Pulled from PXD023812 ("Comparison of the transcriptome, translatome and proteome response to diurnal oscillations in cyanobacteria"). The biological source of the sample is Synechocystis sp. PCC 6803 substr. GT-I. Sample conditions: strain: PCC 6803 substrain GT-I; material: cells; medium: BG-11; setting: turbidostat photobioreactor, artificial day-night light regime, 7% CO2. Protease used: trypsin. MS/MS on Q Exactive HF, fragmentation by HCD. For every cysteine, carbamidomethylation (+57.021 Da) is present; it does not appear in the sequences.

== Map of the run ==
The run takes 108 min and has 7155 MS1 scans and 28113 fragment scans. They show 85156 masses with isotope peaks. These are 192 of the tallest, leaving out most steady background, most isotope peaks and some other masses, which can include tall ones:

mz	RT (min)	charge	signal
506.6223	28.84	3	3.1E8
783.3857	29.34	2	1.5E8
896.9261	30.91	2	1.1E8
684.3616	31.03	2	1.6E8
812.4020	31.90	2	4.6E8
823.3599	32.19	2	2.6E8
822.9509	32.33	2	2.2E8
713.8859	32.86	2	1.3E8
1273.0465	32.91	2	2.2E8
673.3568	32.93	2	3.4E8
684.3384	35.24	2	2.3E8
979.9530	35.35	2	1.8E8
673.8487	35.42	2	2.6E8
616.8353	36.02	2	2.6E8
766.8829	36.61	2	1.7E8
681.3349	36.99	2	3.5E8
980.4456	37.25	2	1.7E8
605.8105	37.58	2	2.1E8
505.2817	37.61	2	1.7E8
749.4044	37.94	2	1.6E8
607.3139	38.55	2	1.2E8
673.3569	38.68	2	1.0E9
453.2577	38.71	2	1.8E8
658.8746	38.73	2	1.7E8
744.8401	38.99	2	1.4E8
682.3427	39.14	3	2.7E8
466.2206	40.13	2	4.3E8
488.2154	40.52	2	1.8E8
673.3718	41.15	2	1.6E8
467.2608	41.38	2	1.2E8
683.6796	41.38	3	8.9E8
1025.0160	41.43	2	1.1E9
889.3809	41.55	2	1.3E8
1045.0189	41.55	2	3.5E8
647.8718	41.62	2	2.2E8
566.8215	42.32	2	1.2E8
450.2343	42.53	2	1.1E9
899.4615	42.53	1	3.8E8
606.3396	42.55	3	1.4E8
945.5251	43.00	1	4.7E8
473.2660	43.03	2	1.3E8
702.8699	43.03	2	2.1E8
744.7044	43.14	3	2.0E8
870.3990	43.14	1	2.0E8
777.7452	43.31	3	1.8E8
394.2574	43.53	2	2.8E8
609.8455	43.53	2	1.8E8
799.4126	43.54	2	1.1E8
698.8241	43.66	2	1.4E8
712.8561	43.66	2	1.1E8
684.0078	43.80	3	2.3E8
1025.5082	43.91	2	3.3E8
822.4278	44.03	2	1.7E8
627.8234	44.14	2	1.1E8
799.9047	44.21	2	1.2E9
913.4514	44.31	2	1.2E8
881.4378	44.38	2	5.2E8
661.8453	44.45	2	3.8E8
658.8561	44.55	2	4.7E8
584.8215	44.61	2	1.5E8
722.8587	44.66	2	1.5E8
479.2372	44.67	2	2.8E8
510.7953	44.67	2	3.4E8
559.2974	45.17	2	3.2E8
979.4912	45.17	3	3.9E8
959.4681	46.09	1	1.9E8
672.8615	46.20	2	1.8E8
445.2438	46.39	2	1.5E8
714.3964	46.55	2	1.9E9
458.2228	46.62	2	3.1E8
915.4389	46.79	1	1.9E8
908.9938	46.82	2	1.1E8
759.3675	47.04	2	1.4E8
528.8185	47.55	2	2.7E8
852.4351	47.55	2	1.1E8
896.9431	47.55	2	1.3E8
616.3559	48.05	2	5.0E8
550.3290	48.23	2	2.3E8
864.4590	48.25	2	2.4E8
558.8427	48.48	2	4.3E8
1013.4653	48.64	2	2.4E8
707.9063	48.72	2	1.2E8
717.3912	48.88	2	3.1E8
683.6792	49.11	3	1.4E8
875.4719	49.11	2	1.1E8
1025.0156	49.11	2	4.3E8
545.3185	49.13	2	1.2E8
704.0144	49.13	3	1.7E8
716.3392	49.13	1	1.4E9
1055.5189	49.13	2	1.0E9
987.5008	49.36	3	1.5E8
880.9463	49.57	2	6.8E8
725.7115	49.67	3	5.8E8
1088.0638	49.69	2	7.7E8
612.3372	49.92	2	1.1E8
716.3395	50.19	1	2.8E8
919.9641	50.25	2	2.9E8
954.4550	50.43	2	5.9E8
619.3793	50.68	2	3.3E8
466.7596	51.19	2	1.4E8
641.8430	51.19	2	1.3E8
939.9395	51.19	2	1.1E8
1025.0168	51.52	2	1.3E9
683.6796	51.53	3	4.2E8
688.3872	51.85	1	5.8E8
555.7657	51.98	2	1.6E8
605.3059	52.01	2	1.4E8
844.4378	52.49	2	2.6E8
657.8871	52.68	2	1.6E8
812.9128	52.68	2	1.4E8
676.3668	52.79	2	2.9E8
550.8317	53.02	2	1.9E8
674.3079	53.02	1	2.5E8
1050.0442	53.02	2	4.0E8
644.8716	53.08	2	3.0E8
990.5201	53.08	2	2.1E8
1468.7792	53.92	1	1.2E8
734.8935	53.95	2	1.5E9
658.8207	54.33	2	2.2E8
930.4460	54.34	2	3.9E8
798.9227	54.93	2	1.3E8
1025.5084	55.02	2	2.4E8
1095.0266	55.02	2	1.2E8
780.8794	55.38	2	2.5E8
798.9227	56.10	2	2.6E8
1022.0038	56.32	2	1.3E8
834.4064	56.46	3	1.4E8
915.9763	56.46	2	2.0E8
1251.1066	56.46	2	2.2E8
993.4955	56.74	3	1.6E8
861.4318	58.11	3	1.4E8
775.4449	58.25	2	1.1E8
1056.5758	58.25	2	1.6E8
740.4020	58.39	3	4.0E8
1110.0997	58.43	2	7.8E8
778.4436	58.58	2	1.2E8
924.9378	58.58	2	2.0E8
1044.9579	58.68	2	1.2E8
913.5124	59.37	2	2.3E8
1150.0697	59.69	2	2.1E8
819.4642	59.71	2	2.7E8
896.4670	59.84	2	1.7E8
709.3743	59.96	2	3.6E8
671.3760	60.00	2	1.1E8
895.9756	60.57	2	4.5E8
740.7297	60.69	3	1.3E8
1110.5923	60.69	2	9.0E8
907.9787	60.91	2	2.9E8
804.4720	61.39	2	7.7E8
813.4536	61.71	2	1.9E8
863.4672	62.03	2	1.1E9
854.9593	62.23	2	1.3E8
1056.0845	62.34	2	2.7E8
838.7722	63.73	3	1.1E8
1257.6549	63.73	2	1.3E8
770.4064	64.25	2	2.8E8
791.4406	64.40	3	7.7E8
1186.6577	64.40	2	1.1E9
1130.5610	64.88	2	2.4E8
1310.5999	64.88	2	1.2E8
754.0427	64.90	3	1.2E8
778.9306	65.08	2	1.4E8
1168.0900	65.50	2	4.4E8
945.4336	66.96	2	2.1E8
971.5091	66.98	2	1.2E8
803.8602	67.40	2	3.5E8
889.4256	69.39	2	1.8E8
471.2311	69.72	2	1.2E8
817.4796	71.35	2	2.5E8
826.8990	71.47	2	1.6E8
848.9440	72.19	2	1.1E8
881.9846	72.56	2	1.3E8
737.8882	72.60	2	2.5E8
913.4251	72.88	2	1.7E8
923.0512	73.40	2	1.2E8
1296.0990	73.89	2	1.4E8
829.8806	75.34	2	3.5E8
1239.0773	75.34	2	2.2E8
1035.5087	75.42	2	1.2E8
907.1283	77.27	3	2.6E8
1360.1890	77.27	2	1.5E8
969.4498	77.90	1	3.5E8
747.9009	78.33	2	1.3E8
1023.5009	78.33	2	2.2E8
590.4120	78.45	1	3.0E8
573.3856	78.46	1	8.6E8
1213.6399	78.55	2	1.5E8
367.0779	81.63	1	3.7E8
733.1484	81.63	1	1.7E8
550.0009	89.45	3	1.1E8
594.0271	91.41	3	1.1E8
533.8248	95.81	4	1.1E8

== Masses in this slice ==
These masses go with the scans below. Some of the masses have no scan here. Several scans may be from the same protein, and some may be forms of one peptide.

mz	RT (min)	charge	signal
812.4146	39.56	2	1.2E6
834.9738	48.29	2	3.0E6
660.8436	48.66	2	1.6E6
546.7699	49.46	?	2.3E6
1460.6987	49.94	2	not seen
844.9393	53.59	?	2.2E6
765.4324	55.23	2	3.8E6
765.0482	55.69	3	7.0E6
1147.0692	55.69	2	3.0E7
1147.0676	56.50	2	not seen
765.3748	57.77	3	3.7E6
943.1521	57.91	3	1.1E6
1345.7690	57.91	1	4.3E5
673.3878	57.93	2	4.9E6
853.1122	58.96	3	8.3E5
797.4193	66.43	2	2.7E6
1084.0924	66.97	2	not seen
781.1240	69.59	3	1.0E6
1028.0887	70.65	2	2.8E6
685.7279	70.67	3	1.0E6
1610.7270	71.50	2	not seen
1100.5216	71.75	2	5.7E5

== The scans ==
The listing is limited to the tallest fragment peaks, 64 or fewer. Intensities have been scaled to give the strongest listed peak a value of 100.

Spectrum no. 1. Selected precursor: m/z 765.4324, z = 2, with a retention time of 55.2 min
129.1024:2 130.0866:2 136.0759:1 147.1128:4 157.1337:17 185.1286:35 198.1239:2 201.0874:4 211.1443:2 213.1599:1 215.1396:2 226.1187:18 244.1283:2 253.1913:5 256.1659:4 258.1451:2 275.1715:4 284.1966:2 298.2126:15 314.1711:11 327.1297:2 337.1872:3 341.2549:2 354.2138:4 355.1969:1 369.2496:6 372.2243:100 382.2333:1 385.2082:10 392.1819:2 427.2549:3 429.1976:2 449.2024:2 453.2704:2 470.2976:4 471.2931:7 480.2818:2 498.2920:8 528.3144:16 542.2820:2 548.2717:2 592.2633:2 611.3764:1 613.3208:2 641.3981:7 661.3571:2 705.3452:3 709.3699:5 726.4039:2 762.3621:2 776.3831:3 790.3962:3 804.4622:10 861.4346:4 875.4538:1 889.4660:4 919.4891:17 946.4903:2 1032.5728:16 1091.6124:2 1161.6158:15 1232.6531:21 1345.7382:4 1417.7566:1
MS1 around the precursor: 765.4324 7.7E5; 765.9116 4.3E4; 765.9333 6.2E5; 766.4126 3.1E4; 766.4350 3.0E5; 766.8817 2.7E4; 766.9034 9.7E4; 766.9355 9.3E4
Labelled peaks: y_1-H2O at 129.1024; y_1-NH3 at 130.0866; immonium Y at 136.0759; y_1 at 147.1128; a_2 at 157.1337; b_2 at 185.1286; int PQ-CO at 198.1239; int AE at 201.0874; int PQ at 226.1187; int AIA at 256.1659; y_2-NH3 at 258.1451; y_2 at 275.1715; b_3 at 298.2126; int IAE at 314.1711; a_4 at 341.2549; y_3-H2O at 354.2138; y_3-NH3 at 355.1969; b_4 at 369.2496; y_3 at 372.2243; int AIAE at 385.2082; int LDY at 392.1819; int IAEL at 427.2549; int AELD at 429.1976; int DYLG at 449.2024; a_5 at 470.2976; y_4 at 471.2931; b_5-H2O at 480.2818; b_5 at 498.2920; y_5 at 528.3144; b_6 at 611.3764; y_6 at 641.3981; b_7 at 726.4039; y_7 at 804.4622; b_8 at 889.4660; y_8 at 919.4891; y_9 at 1032.5728; y_10 at 1161.6158; y_11 at 1232.6531; y_12 at 1345.7382
ID: LAIAELDYLGVPQK, 99%
Source protein: Transcription antitermination protein NusB (nusB, P74395)

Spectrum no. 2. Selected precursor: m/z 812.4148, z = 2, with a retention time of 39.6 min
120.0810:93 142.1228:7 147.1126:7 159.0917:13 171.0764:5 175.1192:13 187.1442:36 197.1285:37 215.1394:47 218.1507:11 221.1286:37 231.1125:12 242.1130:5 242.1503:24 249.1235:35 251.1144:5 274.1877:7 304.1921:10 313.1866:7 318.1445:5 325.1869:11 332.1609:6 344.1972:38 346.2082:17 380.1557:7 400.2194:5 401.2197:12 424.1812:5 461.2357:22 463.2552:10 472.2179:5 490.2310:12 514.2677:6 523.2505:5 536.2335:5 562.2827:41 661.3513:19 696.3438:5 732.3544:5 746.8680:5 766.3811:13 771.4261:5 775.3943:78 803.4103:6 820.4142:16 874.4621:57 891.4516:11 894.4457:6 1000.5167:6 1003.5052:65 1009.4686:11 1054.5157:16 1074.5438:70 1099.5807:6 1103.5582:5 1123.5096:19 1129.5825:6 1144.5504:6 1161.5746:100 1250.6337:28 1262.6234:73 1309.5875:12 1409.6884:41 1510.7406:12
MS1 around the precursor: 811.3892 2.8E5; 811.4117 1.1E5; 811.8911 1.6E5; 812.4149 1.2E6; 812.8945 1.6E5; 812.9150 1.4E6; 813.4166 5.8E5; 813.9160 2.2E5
Labelled peaks: immonium F at 120.0810; y_1 at 147.1126; a_2 at 187.1442; b_2-H2O at 197.1285; b_2 at 215.1394; y_2 at 218.1507; int TF-CO at 221.1286; int TF-H2O at 231.1125; int TF at 249.1235; b_3-H2O at 344.1972; y_3 at 346.2082; y_4 at 461.2357; b_4 at 463.2552; y_5 at 562.2827; y_6 at 661.3513; y_13-H2O++ at 696.3438; b_7-H2O at 732.3544; y_14-H2O++ at 746.8680; y_7 at 775.3943; precursor-H2O++ at 803.4103; y_8 at 874.4621; y_9 at 1003.5052; y_10 at 1074.5438; y_11-NH3 at 1144.5504; y_11 at 1161.5746; y_12 at 1262.6234; y_13 at 1409.6884; y_14 at 1510.7406
ID: ITFTSAEVNVTDQAK, 99%
Source protein: Uncharacterized protein sll0036 (sll0036, Q55452)
Likely interfering peptide: GAIAWNDQGQTTFGR (2+, m/z 811.39): y_1 at 175.1192; b_3 at 242.1503; b_4 at 313.1866; y_7 at 766.3811; y_8 at 894.4457; y_9 at 1009.4686; y_10 at 1123.5096; y_11 at 1309.5875

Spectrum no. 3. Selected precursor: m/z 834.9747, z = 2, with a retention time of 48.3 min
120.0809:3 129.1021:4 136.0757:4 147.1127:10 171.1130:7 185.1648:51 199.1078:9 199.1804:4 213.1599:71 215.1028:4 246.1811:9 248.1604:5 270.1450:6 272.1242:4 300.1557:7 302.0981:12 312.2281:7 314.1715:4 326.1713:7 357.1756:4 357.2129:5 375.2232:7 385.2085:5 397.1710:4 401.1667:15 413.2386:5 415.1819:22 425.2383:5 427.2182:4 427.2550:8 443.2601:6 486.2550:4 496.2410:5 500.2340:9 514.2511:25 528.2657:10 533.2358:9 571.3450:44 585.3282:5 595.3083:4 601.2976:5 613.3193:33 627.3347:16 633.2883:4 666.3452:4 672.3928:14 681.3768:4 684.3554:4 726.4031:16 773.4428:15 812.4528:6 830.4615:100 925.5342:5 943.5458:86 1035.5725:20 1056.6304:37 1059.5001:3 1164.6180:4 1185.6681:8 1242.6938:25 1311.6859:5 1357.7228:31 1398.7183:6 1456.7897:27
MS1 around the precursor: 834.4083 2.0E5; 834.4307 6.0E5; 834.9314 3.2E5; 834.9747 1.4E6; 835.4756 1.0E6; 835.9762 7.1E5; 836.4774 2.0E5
Labelled peaks: y_1-H2O at 129.1021; y_1 at 147.1127; int IG at 171.1130; a_2 at 185.1648; b_2 at 213.1599; int VD at 215.1028; y_2 at 246.1811; int VDG at 272.1242; int GEI at 300.1557; int DGE at 302.0981; b_3 at 312.2281; int VVD at 314.1715; int PVE at 326.1713; y_3-H2O at 357.2129; y_3 at 375.2232; int VDGE at 401.1667; int GEII at 413.2386; int DGEI at 415.1819; int PVEV at 425.2383; int TPVE at 427.2182; b_4 at 427.2550; y_5 at 571.3450; a_6 at 585.3282; b_6-H2O at 595.3083; b_6 at 613.3193; y_6 at 672.3928; b_7 at 726.4031; y_7 at 773.4428; y_8-H2O at 812.4528; y_8 at 830.4615; y_9-H2O at 925.5342; y_9 at 943.5458; y_10 at 1056.6304; y_11 at 1185.6681; y_12 at 1242.6938; y_13 at 1357.7228; y_14 at 1456.7897
ID: IVVDGEIIGTTPVEVK, 99%
Source protein: Uncharacterized protein sll0036 (sll0036, Q55452)
Likely interfering peptide: TPASFEPTIDYVVTK (2+, m/z 834.43): b_2 at 199.1078; y_2 at 248.1604; b_3 at 270.1450; b_4 at 357.1756; b_6 at 633.2883; y_9 at 1035.5725; b_10 at 1059.5001; y_10 at 1164.6180; y_11 at 1311.6859; y_12 at 1398.7183

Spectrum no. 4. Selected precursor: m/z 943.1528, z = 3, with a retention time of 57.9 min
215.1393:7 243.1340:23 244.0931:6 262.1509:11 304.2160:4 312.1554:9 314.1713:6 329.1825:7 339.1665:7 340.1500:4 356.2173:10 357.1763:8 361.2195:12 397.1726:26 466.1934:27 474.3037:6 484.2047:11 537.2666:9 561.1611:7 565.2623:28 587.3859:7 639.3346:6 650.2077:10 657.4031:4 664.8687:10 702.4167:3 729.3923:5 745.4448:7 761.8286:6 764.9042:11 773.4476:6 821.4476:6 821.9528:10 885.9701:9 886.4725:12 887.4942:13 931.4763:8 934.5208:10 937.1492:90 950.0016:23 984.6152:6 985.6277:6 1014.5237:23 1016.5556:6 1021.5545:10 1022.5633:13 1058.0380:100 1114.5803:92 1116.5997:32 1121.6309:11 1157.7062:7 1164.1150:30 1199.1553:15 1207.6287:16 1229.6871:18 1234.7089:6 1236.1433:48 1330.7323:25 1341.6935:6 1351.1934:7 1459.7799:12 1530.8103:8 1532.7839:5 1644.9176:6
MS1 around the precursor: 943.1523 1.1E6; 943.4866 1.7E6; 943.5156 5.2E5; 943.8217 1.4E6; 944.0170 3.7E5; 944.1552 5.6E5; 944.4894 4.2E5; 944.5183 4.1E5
Labelled peaks: int LT at 215.1393; int EL at 243.1340; b_2 at 244.0931; int ELA at 314.1713; a_3 at 329.1825; b_3-H2O at 339.1665; b_3-NH3 at 340.1500; b_3 at 357.1763; b_4-NH3 at 397.1726; b_5-NH3 at 484.2047; y_12++ at 664.8687; y_13++ at 729.3923; y_14++ at 764.9042; y_15++ at 821.4476; y_15++ 13C at 821.9528; y_16++ at 885.9701; y_16++ 13C at 886.4725; precursor-H2O+++ at 937.1492; y_17++ at 950.0016; y_18++ at 1014.5237; y_19++ at 1058.0380; y_20++ at 1114.5803; y_21++ at 1164.1150; y_22++ at 1207.6287; y_23++ at 1236.1433; y_25-NH3++ at 1341.6935
ID: QN[+0.9840]LGSVLSEQELAELGLTRPETSAQR, 95%
Source protein: Sll1835 protein (sll1835, P73111)

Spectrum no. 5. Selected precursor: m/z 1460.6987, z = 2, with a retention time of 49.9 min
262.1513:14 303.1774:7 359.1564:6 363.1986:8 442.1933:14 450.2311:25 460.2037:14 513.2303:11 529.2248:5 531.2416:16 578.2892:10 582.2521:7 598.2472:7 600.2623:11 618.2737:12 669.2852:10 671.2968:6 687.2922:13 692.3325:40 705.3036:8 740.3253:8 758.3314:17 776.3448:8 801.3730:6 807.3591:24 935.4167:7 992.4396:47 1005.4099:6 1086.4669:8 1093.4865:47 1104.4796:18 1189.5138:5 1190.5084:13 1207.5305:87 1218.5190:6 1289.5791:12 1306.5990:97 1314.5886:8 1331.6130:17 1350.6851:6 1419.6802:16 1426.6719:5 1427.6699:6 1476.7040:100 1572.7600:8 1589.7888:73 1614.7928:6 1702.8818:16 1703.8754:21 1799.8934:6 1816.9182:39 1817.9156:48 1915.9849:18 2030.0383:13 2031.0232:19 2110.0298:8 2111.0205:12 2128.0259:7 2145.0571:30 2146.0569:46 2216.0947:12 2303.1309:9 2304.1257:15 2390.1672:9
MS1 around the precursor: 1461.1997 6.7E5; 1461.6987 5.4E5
Labelled peaks: y_2 at 262.1513; int DTAA at 359.1564; y_3 at 363.1986; b_5-H2O at 442.1933; y_4 at 450.2311; b_5 at 460.2037; b_6-H2O at 513.2303; b_6 at 531.2416; y_5 at 578.2892; b_7-H2O at 600.2623; b_7 at 618.2737; b_8-H2O at 687.2922; y_6 at 692.3325; b_8 at 705.3036; b_9-H2O at 758.3314; b_9 at 776.3448; y_7 at 807.3591; y_8 at 935.4167; y_9 at 992.4396; b_11 at 1005.4099; b_12-H2O at 1086.4669; y_10 at 1093.4865; b_12 at 1104.4796; y_11-H2O at 1189.5138; y_11-NH3 at 1190.5084; y_11 at 1207.5305; b_13 at 1218.5190; y_12-NH3 at 1289.5791; y_12 at 1306.5990; b_14-NH3 at 1314.5886; b_14 at 1331.6130; y_13 at 1419.6802; b_15-H2O at 1426.6719; b_15-NH3 at 1427.6699; y_14 at 1476.7040; y_15-NH3 at 1572.7600; y_15 at 1589.7888; b_17 at 1614.7928; y_16 at 1702.8818; y_16 13C at 1703.8754; y_17-NH3 at 1799.8934; y_17 at 1816.9182; y_17 13C at 1817.9156; y_18 at 1915.9849; y_19 at 2031.0232; y_20-NH3 at 2128.0259; y_20 at 2145.0571; y_20 13C at 2146.0569; y_21 at 2216.0947; y_22 at 2303.1309; y_22 13C at 2304.1257; y_23 at 2390.1672
ID: ATDTAASSANN[+0.9840]VNILGIVNTGQDNQSTSR, 55%; else ATDTAASSAN[+0.9840]NVNILGIVNTGQDNQSTSR, 45%
Localization is not certain.
Source protein: Sll1835 protein (sll1835, P73111)

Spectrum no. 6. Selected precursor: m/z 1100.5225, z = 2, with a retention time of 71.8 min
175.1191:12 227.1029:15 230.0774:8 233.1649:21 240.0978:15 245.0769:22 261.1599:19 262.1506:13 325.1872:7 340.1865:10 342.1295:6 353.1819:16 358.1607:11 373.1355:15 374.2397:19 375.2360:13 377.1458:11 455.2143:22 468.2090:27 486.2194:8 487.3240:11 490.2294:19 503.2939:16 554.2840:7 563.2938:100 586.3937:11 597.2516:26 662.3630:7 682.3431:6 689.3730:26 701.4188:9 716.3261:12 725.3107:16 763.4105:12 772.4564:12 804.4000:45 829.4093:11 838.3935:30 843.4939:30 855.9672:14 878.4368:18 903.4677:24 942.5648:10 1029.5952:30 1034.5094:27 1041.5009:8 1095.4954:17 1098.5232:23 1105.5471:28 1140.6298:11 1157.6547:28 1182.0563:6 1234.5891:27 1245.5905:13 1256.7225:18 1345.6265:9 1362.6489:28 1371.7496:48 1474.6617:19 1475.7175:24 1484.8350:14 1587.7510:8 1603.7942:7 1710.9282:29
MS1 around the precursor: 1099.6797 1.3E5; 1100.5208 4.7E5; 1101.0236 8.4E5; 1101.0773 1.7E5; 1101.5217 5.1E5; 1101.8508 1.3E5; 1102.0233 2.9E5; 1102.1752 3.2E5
Labelled peaks: y_1 at 175.1191; b_2 at 240.0978; y_2 at 262.1506; a_3 at 325.1872; b_3 at 353.1819; int IDE at 358.1607; int DEQ at 373.1355; y_3 at 375.2360; b_4 at 468.2090; int QIDE at 486.2194; y_4 at 503.2939; b_5 at 597.2516; y_5 at 689.3730; b_6 at 725.3107; y_6 at 804.4000; b_7 at 838.3935; y_7 at 903.4677; y_8 at 1034.5094; b_9 at 1095.4954; y_9 at 1105.5471; y_10 at 1234.5891; y_11-NH3 at 1345.6265; y_11 at 1362.6489; y_13 at 1603.7942
ID: [-17.0265]-QQIDEQLQEAMVDWQLSR, 99%
Source protein: Transcription antitermination protein NusB (nusB, P74395)
Likely interfering peptide: LFNDPEIDVQSVAADVIGGLK (2+, m/z 1100.58): b_2 at 261.1599; y_4 at 374.2397; y_5 at 487.3240; b_4 at 490.2294; y_6 at 586.3937; y_7 at 701.4188; b_6 at 716.3261; y_8 at 772.4564; b_7 at 829.4093; y_9 at 843.4939; y_10 at 942.5648; y_11 at 1029.5952; y_12 at 1157.6547; y_13 at 1256.7225; y_14 at 1371.7496; y_15 at 1484.8350; y_17 at 1710.9282

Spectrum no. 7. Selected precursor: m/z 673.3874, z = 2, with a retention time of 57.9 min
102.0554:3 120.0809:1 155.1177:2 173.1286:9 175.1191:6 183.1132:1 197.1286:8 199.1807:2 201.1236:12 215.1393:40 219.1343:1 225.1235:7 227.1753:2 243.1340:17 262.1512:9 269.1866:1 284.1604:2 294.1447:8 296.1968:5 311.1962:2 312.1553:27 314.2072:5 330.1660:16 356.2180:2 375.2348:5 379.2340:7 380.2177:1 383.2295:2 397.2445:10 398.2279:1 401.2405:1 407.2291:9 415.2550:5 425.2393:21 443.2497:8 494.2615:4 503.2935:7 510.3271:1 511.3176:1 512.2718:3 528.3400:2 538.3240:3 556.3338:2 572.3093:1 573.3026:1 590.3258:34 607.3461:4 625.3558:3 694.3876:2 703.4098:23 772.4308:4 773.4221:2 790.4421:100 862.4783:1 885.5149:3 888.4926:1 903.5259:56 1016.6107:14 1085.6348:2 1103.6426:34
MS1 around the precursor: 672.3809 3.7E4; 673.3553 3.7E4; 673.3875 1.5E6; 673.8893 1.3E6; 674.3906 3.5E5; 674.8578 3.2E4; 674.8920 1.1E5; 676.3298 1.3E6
Labelled peaks: a_1 at 102.0554; int LS-CO at 173.1286; y_1 at 175.1191; int LS-H2O at 183.1132; int LL-CO at 199.1807; int LS at 201.1236; a_2 at 215.1393; b_2-H2O at 225.1235; int LL at 227.1753; b_2 at 243.1340; y_2 at 262.1512; int LSL-H2O at 296.1968; b_3-H2O at 312.1553; int LSL at 314.2072; b_3 at 330.1660; y_3 at 375.2348; int SLLS at 401.2405; a_4 at 415.2550; b_4-H2O at 425.2393; b_4 at 443.2497; y_4 at 503.2935; a_5 at 528.3400; b_5-H2O at 538.3240; b_5 at 556.3338; y_5-H2O at 572.3093; y_5-NH3 at 573.3026; y_5 at 590.3258; b_6-H2O at 625.3558; y_6 at 703.4098; y_7-H2O at 772.4308; y_7-NH3 at 773.4221; y_7 at 790.4421; y_8-H2O at 885.5149; y_8 at 903.5259; y_9 at 1016.6107; y_10-H2O at 1085.6348; y_10 at 1103.6426
ID: ELSLLSLSQLSR, 99%
Source protein: Transcription antitermination protein NusB (nusB, P74395)

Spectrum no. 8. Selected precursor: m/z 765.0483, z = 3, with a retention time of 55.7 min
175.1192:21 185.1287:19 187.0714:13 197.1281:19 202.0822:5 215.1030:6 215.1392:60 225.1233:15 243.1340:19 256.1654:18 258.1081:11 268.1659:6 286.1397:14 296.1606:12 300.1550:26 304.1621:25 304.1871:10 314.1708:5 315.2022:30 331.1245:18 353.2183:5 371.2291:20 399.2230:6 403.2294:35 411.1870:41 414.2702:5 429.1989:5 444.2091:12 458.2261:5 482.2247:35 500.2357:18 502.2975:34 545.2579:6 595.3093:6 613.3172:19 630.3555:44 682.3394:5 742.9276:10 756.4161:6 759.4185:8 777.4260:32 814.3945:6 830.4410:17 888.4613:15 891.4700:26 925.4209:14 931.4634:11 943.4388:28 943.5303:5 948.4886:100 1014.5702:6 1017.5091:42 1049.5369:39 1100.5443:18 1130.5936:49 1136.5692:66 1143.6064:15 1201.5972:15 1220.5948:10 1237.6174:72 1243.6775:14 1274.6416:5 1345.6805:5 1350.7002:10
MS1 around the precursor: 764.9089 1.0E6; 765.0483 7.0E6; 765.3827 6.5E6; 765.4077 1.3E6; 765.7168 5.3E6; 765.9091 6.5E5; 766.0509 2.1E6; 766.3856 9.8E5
Labelled peaks: y_1 at 175.1192; int LA at 185.1287; int AD at 187.0714; int SN at 202.0822; a_2 at 215.1392; b_2-H2O at 225.1233; b_2 at 243.1340; int ADA at 258.1081; b_3-H2O at 296.1606; int LAD at 300.1550; y_2 at 304.1621; b_3 at 314.1708; int SNE at 331.1245; y_3 at 403.2294; b_4-H2O at 411.1870; b_4 at 429.1989; int LSNE at 444.2091; int NELT at 458.2261; b_5-H2O at 482.2247; b_5 at 500.2357; y_4 at 502.2975; b_6-H2O at 595.3093; b_6 at 613.3172; y_5 at 630.3555; b_7-H2O at 682.3394; y_6-H2O at 759.4185; y_6 at 777.4260; b_8 at 814.3945; y_7 at 891.4700; b_9-H2O at 925.4209; y_8-NH3 at 931.4634; b_9 at 943.4388; y_8 at 948.4886; y_9 at 1049.5369; y_10 at 1136.5692; y_11-NH3 at 1220.5948; y_11 at 1237.6174; y_12 at 1350.7002
ID: ELADALSNELTSTGNFQVVER, 99%
Source protein: Sll1835 protein (sll1835, P73111)

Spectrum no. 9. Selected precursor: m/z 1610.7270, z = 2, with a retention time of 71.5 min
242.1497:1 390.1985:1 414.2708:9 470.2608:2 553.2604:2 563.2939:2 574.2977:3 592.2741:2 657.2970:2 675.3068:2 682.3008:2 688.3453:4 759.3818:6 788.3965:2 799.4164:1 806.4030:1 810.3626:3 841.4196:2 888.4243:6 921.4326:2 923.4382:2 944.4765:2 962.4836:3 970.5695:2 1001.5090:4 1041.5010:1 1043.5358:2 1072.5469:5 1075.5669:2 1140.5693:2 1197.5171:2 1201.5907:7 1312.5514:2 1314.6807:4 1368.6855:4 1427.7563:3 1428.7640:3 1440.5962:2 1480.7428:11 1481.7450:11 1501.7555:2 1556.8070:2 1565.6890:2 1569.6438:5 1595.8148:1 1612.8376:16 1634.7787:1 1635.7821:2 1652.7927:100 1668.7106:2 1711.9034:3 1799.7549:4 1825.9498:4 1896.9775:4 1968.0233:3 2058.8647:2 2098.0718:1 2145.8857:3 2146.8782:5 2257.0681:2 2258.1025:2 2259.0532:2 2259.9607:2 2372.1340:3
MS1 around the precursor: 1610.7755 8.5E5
Labelled peaks: b_3 at 242.1497; y_3 at 390.1985; b_5 at 470.2608; y_4 at 553.2604; y_5 at 682.3008; b_8 at 799.4164; y_6 at 810.3626; y_7 at 923.4382; b_9-H2O at 944.4765; b_9 at 962.4836; b_10 at 1075.5669; y_9 at 1197.5171; y_10 at 1312.5514; y_11 at 1440.5962; y_12 at 1569.6438; y_13 at 1668.7106; y_14 at 1799.7549; y_16 at 2058.8647; y_17 at 2145.8857; y_17 13C at 2146.8782
ID: AGLVEITDYLSCVMVEQDNCIQEYQDK, 90%
Source protein: Sll1835 protein (sll1835, P73111)

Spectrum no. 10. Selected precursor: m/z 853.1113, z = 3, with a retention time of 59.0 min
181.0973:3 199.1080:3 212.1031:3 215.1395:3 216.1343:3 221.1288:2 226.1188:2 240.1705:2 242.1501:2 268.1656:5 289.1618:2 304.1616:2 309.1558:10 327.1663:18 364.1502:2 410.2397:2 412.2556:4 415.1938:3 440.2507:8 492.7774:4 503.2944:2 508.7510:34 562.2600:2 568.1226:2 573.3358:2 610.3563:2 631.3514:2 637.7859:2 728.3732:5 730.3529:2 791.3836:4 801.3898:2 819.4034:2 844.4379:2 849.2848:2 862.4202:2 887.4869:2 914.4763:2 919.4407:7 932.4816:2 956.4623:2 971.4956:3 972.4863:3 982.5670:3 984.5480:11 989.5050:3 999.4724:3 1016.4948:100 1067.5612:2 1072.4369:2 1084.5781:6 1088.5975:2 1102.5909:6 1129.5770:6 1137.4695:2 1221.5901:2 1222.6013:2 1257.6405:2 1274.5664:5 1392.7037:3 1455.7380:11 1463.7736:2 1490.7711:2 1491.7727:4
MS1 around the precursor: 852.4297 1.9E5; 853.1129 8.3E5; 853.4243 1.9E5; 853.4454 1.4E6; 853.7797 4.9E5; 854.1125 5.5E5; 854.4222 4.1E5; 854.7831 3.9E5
Labelled peaks: int PT-H2O at 181.0973; int PT at 199.1080; b_3-H2O at 212.1031; int TI at 215.1395; int PGA at 226.1188; int QI at 242.1501; int GIP at 268.1656; y_2 at 289.1618; int PTQ-H2O at 309.1558; int PTQ at 327.1663; b_5 at 415.1938; int IPTQ at 440.2507; y_4 at 503.2944; y_9++ at 508.7510; b_6 at 562.2600; y_5 at 631.3514; y_13++ at 728.3732; b_8-H2O at 730.3529; y_6 at 791.3836; b_9-H2O at 801.3898; b_9 at 819.4034; y_7 at 862.4202; b_10-H2O at 914.4763; y_8 at 919.4407; b_10 at 932.4816; b_11-H2O at 971.4956; b_11-NH3 at 972.4863; b_11 at 989.5050; y_9-NH3 at 999.4724; y_9 at 1016.4948; b_12-H2O at 1084.5781; b_12 at 1102.5909; y_10 at 1129.5770; y_11 at 1257.6405; y_13 at 1455.7380
ID: GTANAFSVALGIPTQIPGACQTINR, 99%
Source protein: Uncharacterized protein sll0036 (sll0036, Q55452)

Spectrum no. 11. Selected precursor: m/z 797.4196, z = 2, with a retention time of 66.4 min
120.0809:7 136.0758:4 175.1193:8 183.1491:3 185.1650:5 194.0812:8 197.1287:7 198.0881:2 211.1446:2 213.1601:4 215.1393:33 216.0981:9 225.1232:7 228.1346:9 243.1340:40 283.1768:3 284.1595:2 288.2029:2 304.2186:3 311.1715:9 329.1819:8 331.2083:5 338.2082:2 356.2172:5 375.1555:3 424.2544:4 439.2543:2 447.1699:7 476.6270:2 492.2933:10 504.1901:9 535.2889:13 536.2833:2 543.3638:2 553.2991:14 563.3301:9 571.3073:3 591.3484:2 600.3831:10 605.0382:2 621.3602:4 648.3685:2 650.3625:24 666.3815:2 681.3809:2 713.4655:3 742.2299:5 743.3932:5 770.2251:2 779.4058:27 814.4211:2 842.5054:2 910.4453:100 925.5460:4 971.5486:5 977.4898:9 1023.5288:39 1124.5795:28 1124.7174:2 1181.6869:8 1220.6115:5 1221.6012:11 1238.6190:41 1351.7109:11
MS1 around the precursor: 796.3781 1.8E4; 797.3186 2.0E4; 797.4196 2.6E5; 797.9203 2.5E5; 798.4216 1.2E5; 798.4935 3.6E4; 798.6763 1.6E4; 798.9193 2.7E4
Labelled peaks: immonium F at 120.0809; y_1 at 175.1193; int NT-H2O at 198.0881; a_2 at 215.1393; int NT at 216.0981; b_2-H2O at 225.1232; int LN at 228.1346; b_2 at 243.1340; y_2 at 288.2029; int LNT-H2O at 311.1715; int LNT at 329.1819; b_3-H2O at 338.2082; b_3 at 356.2172; y_4 at 492.2933; b_5-H2O at 553.2991; y_5 at 563.3301; b_5 at 571.3073; y_6 at 650.3625; b_6-H2O at 666.3815; y_7 at 779.4058; y_8 at 910.4453; y_9 at 1023.5288; y_10 at 1124.5795; y_11-H2O at 1220.6115; y_11-NH3 at 1221.6012; y_11 at 1238.6190; y_12 at 1351.7109
ID: ELLNTIMESAGFLR, 99%
Source protein: D-alanyl-D-alanine dipeptidase (ddpX, P74268)

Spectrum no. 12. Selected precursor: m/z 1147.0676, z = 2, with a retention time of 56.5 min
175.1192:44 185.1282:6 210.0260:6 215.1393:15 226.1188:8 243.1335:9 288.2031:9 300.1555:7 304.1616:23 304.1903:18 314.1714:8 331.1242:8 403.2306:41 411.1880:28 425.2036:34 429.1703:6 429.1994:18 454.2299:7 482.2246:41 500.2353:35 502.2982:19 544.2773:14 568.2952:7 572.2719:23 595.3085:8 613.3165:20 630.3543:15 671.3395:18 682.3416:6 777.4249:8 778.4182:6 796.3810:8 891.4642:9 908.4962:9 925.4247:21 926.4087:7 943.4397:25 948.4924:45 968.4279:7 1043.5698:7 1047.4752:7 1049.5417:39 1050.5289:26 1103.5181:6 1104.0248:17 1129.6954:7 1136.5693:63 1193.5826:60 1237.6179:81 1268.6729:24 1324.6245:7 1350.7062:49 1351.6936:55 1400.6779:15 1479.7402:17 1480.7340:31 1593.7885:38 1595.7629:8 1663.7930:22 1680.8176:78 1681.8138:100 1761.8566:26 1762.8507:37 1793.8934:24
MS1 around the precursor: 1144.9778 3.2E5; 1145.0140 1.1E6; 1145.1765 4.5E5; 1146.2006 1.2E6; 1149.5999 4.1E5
Same neutral mass as scan 8, in a different charge state. Recurring here: that scan's y_5, y_6, y_7, y_8, y_9, y_10, y_11 and y_12.
Labelled peaks: y_1 at 175.1192; int LA at 185.1282; a_2 at 215.1393; b_2 at 243.1335; int LAD at 300.1555; y_2 at 304.1616; b_3 at 314.1714; int SNE at 331.1242; y_3 at 403.2306; b_4-H2O at 411.1880; b_4 at 429.1994; b_5-H2O at 482.2246; b_5 at 500.2353; y_4 at 502.2982; b_6-H2O at 595.3085; b_6 at 613.3165; y_5 at 630.3543; b_7-H2O at 682.3416; y_6 at 777.4249; b_8-H2O at 796.3810; y_7 at 891.4642; b_9-H2O at 925.4247; b_9-NH3 at 926.4087; b_9 at 943.4397; y_8 at 948.4924; y_9 at 1049.5417; y_10 at 1136.5693; y_11 at 1237.6179; y_12 at 1350.7062; y_13 at 1479.7402; y_14 at 1593.7885; b_16 at 1663.7930; y_15 at 1680.8176; y_15 13C at 1681.8138; y_16 at 1793.8934
ID: ELADALSNELTSTGNFQVVER, 99%
Source protein: Sll1835 protein (sll1835, P73111)

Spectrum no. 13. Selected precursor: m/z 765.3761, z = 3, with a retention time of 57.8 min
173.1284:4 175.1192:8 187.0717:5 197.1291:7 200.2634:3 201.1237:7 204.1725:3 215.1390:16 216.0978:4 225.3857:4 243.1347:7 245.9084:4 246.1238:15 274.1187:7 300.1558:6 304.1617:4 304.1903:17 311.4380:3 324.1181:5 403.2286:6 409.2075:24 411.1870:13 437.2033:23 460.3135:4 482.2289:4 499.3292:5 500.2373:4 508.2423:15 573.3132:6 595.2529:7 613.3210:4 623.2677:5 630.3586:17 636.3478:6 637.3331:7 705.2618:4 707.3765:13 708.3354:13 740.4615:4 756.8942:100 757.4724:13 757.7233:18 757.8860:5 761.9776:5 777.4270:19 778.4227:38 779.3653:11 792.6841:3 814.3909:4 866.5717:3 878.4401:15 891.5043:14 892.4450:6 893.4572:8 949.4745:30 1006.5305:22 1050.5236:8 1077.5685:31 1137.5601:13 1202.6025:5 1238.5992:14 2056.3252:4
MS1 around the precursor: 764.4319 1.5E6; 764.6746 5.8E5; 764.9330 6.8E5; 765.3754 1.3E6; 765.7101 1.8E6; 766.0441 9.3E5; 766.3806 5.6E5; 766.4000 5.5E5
Relative to scan 8, this peptide measures about 0.98 Da heavier. Shared peaks include scan 8's b_5, b_6, b_8, y_1, y_2, y_3, y_5 and y_6. Moved by the same mass: that scan's y_7 to 892.4450, y_8 to 949.4745, y_9 to 1050.5236, y_10 to 1137.5601, y_11 to 1238.5992.
Labelled peaks: y_1 at 175.1192; a_2 at 215.1390; b_2 at 243.1347; int LAD at 300.1558; y_2 at 304.1617; y_3 at 403.2286; b_4-H2O at 411.1870; b_5-H2O at 482.2289; b_5 at 500.2373; b_6 at 613.3210; y_5 at 630.3586; y_6 at 777.4270; b_8 at 814.3909; y_7 at 892.4450; y_8 at 949.4745; y_9 at 1050.5236; y_10 at 1137.5601; y_11 at 1238.5992
ID: ELADALSNELTSTGN[+0.9840]FQVVER, 98%
Source protein: Sll1835 protein (sll1835, P73111)

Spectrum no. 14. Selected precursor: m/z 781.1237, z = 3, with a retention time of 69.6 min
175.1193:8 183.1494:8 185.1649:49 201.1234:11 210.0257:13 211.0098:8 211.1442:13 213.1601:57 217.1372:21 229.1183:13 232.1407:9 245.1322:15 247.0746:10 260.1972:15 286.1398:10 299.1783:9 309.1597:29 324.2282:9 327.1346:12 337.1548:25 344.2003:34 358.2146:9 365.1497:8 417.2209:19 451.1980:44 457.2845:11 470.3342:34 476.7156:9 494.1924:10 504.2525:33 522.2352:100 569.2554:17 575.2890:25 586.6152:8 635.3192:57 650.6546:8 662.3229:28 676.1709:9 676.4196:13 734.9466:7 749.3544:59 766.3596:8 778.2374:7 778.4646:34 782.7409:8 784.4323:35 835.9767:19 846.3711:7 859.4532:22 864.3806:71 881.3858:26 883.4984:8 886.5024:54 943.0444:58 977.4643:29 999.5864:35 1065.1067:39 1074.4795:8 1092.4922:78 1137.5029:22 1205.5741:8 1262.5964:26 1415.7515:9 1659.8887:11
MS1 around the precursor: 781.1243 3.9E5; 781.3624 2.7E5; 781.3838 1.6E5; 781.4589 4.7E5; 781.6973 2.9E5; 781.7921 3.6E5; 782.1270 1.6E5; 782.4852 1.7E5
Labelled peaks: a_2 at 185.1649; b_2 at 213.1601; y_2 at 260.1972; int PLL at 324.2282; b_3 at 344.2003; int MLL at 358.2146; b_4 at 457.2845; y_4 at 470.3342; y_13++ at 734.9466; y_14++ at 778.4646; y_15++ at 835.9767; y_16++ at 886.5024; y_17++ at 943.0444; y_18++ at 999.5864; y_19++ at 1065.1067
ID: LVMLLTDSPSIRDVIAFPLLK, 90%
Source protein: Lysine--tRNA ligase (lysS, P73443)

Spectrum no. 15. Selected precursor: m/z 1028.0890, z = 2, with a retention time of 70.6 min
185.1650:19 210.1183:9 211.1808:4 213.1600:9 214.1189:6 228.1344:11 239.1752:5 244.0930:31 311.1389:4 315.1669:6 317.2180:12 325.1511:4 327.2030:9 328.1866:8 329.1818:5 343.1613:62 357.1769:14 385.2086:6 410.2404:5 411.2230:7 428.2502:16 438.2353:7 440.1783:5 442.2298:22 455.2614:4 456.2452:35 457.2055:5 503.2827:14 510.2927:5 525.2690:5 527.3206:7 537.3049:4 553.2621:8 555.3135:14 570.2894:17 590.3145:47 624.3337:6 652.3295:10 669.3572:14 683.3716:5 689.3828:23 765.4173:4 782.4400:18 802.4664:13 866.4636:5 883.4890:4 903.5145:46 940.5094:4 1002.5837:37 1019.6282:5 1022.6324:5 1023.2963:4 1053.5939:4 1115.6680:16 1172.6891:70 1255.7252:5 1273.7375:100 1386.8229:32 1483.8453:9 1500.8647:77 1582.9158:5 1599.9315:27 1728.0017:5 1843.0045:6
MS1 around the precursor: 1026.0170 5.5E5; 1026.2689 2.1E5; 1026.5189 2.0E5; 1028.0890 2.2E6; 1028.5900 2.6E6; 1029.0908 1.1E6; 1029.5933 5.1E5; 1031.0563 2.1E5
Labelled peaks: a_2 at 185.1650; b_2 at 213.1600; int VN at 214.1189; int NL at 228.1344; int DGA at 244.0930; y_3 at 317.2180; int VNL at 327.2030; b_3 at 328.1866; int NLT at 329.1818; int DGAV at 343.1613; int IDGA at 357.1769; b_4 at 385.2086; y_4-H2O at 428.2502; b_5-H2O at 438.2353; b_5 at 456.2452; y_5 at 503.2827; a_6 at 527.3206; b_6-H2O at 537.3049; b_6 at 555.3135; y_6 at 590.3145; b_7-NH3 at 652.3295; b_7 at 669.3572; y_7 at 689.3828; b_8-NH3 at 765.4173; b_8 at 782.4400; y_8 at 802.4664; b_9-NH3 at 866.4636; b_9 at 883.4890; y_9 at 903.5145; b_10 at 940.5094; y_10 at 1002.5837; b_11 at 1053.5939; y_11 at 1115.6680; y_12 at 1172.6891; y_13-H2O at 1255.7252; y_13 at 1273.7375; y_14 at 1386.8229; y_15-NH3 at 1483.8453; y_15 at 1500.8647; y_16-NH3 at 1582.9158; y_16 at 1599.9315; y_18 at 1728.0017; y_19 at 1843.0045
ID: VIDGAVNLTGLVTLVSGEGLK, 99%
Source protein: NAD(P)H-quinone oxidoreductase chain 5 (ndhF, Q55429)

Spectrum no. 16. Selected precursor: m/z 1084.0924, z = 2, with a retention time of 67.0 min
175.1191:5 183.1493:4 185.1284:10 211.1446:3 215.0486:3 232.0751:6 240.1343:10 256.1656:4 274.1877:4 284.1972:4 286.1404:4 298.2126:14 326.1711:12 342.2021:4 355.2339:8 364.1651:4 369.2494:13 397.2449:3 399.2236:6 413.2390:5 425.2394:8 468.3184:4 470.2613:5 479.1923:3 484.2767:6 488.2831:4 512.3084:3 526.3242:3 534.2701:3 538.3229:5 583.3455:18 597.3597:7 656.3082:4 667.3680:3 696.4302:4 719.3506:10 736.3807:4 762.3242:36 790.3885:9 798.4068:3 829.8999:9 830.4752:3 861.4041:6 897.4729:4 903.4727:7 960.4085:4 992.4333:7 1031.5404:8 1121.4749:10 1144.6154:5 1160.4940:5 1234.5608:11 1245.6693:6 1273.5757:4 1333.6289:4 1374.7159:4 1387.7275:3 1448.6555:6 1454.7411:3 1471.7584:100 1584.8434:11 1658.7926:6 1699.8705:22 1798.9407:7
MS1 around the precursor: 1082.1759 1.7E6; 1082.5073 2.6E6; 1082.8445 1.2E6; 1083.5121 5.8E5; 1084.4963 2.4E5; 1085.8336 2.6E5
Labelled peaks: y_1 at 175.1191; int LP-CO at 183.1493; b_2 at 185.1284; int LP at 211.1446; int ALA at 256.1656; y_2 at 274.1877; int LAV at 284.1972; int AVD at 286.1404; b_3 at 298.2126; int DLP at 326.1711; int LQL at 355.2339; b_4 at 369.2494; int LAVD at 399.2236; int VDLP at 425.2394; b_5 at 468.3184; y_4 at 534.2701; b_6 at 583.3455; b_7 at 696.4302; y_6 at 719.3506; y_13++ at 736.3807; y_7 at 790.3885; y_8 at 903.4727; y_9 at 1031.5404; y_10 at 1144.6154; y_11 at 1245.6693; y_12 at 1374.7159; y_13-NH3 at 1454.7411; y_13 at 1471.7584; y_14 at 1584.8434; y_15 at 1699.8705; y_16 at 1798.9407
ID: LALAVDLPETLQLAGQMEVR, 99%
Source protein: Transcription antitermination protein NusB (nusB, P74395)

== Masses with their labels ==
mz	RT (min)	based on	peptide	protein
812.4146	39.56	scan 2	ITFTSAEVNVTDQAK	sll0036
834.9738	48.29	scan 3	IVVDGEIIGTTPVEVK	sll0036
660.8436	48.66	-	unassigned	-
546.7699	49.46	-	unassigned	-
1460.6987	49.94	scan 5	ATDTAASSANN[+0.9840]VNILGIVNTGQDNQSTSR (site uncertain)	Sll1835 protein (P73111)
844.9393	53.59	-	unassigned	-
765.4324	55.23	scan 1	LAIAELDYLGVPQK	nusB
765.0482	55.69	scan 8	ELADALSNELTSTGNFQVVER	Sll1835 protein (P73111)
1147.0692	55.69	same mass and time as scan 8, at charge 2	ELADALSNELTSTGNFQVVER	Sll1835 protein (P73111)
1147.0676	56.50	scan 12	ELADALSNELTSTGNFQVVER	Sll1835 protein (P73111)
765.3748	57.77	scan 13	ELADALSNELTSTGN[+0.9840]FQVVER	Sll1835 protein (P73111)
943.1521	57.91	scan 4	QN[+0.9840]LGSVLSEQELAELGLTRPETSAQR	Sll1835 protein (P73111)
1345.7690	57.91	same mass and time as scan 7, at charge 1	ELSLLSLSQLSR	nusB
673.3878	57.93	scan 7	ELSLLSLSQLSR	nusB
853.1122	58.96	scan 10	GTANAFSVALGIPTQIPGACQTINR	sll0036
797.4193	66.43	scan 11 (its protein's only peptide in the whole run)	ELLNTIMESAGFLR	ddpX (rests on one peptide)
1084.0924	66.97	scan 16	LALAVDLPETLQLAGQMEVR	nusB
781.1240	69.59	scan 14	LVMLLTDSPSIRDVIAFPLLK	lysS
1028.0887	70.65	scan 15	VIDGAVNLTGLVTLVSGEGLK	ndhF
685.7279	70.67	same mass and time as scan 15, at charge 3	VIDGAVNLTGLVTLVSGEGLK	ndhF
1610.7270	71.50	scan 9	AGLVEITDYLSCVMVEQDNCIQEYQDK	Sll1835 protein (P73111)
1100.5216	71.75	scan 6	[-17.0265]-QQIDEQLQEAMVDWQLSR	nusB

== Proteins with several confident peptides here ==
- Scans 1, 6, 7 and 16: 4 peptides of Transcription antitermination protein NusB (nusB, P74395). These scans cover residues 13-24, 101-120, 135-152 and 163-176 of its 221 residues.
- Scans 2, 3 and 10: 3 peptides of Uncharacterized protein sll0036 (sll0036, Q55452). These scans cover residues 159-173, 223-247 and 403-418 of its 433 residues.
- Scans 4, 5, 8, 9, 12 and 13: 4 peptides of Sll1835 protein (sll1835, P73111). These scans cover residues 65-111, 187-215 and 224-250 of its 265 residues.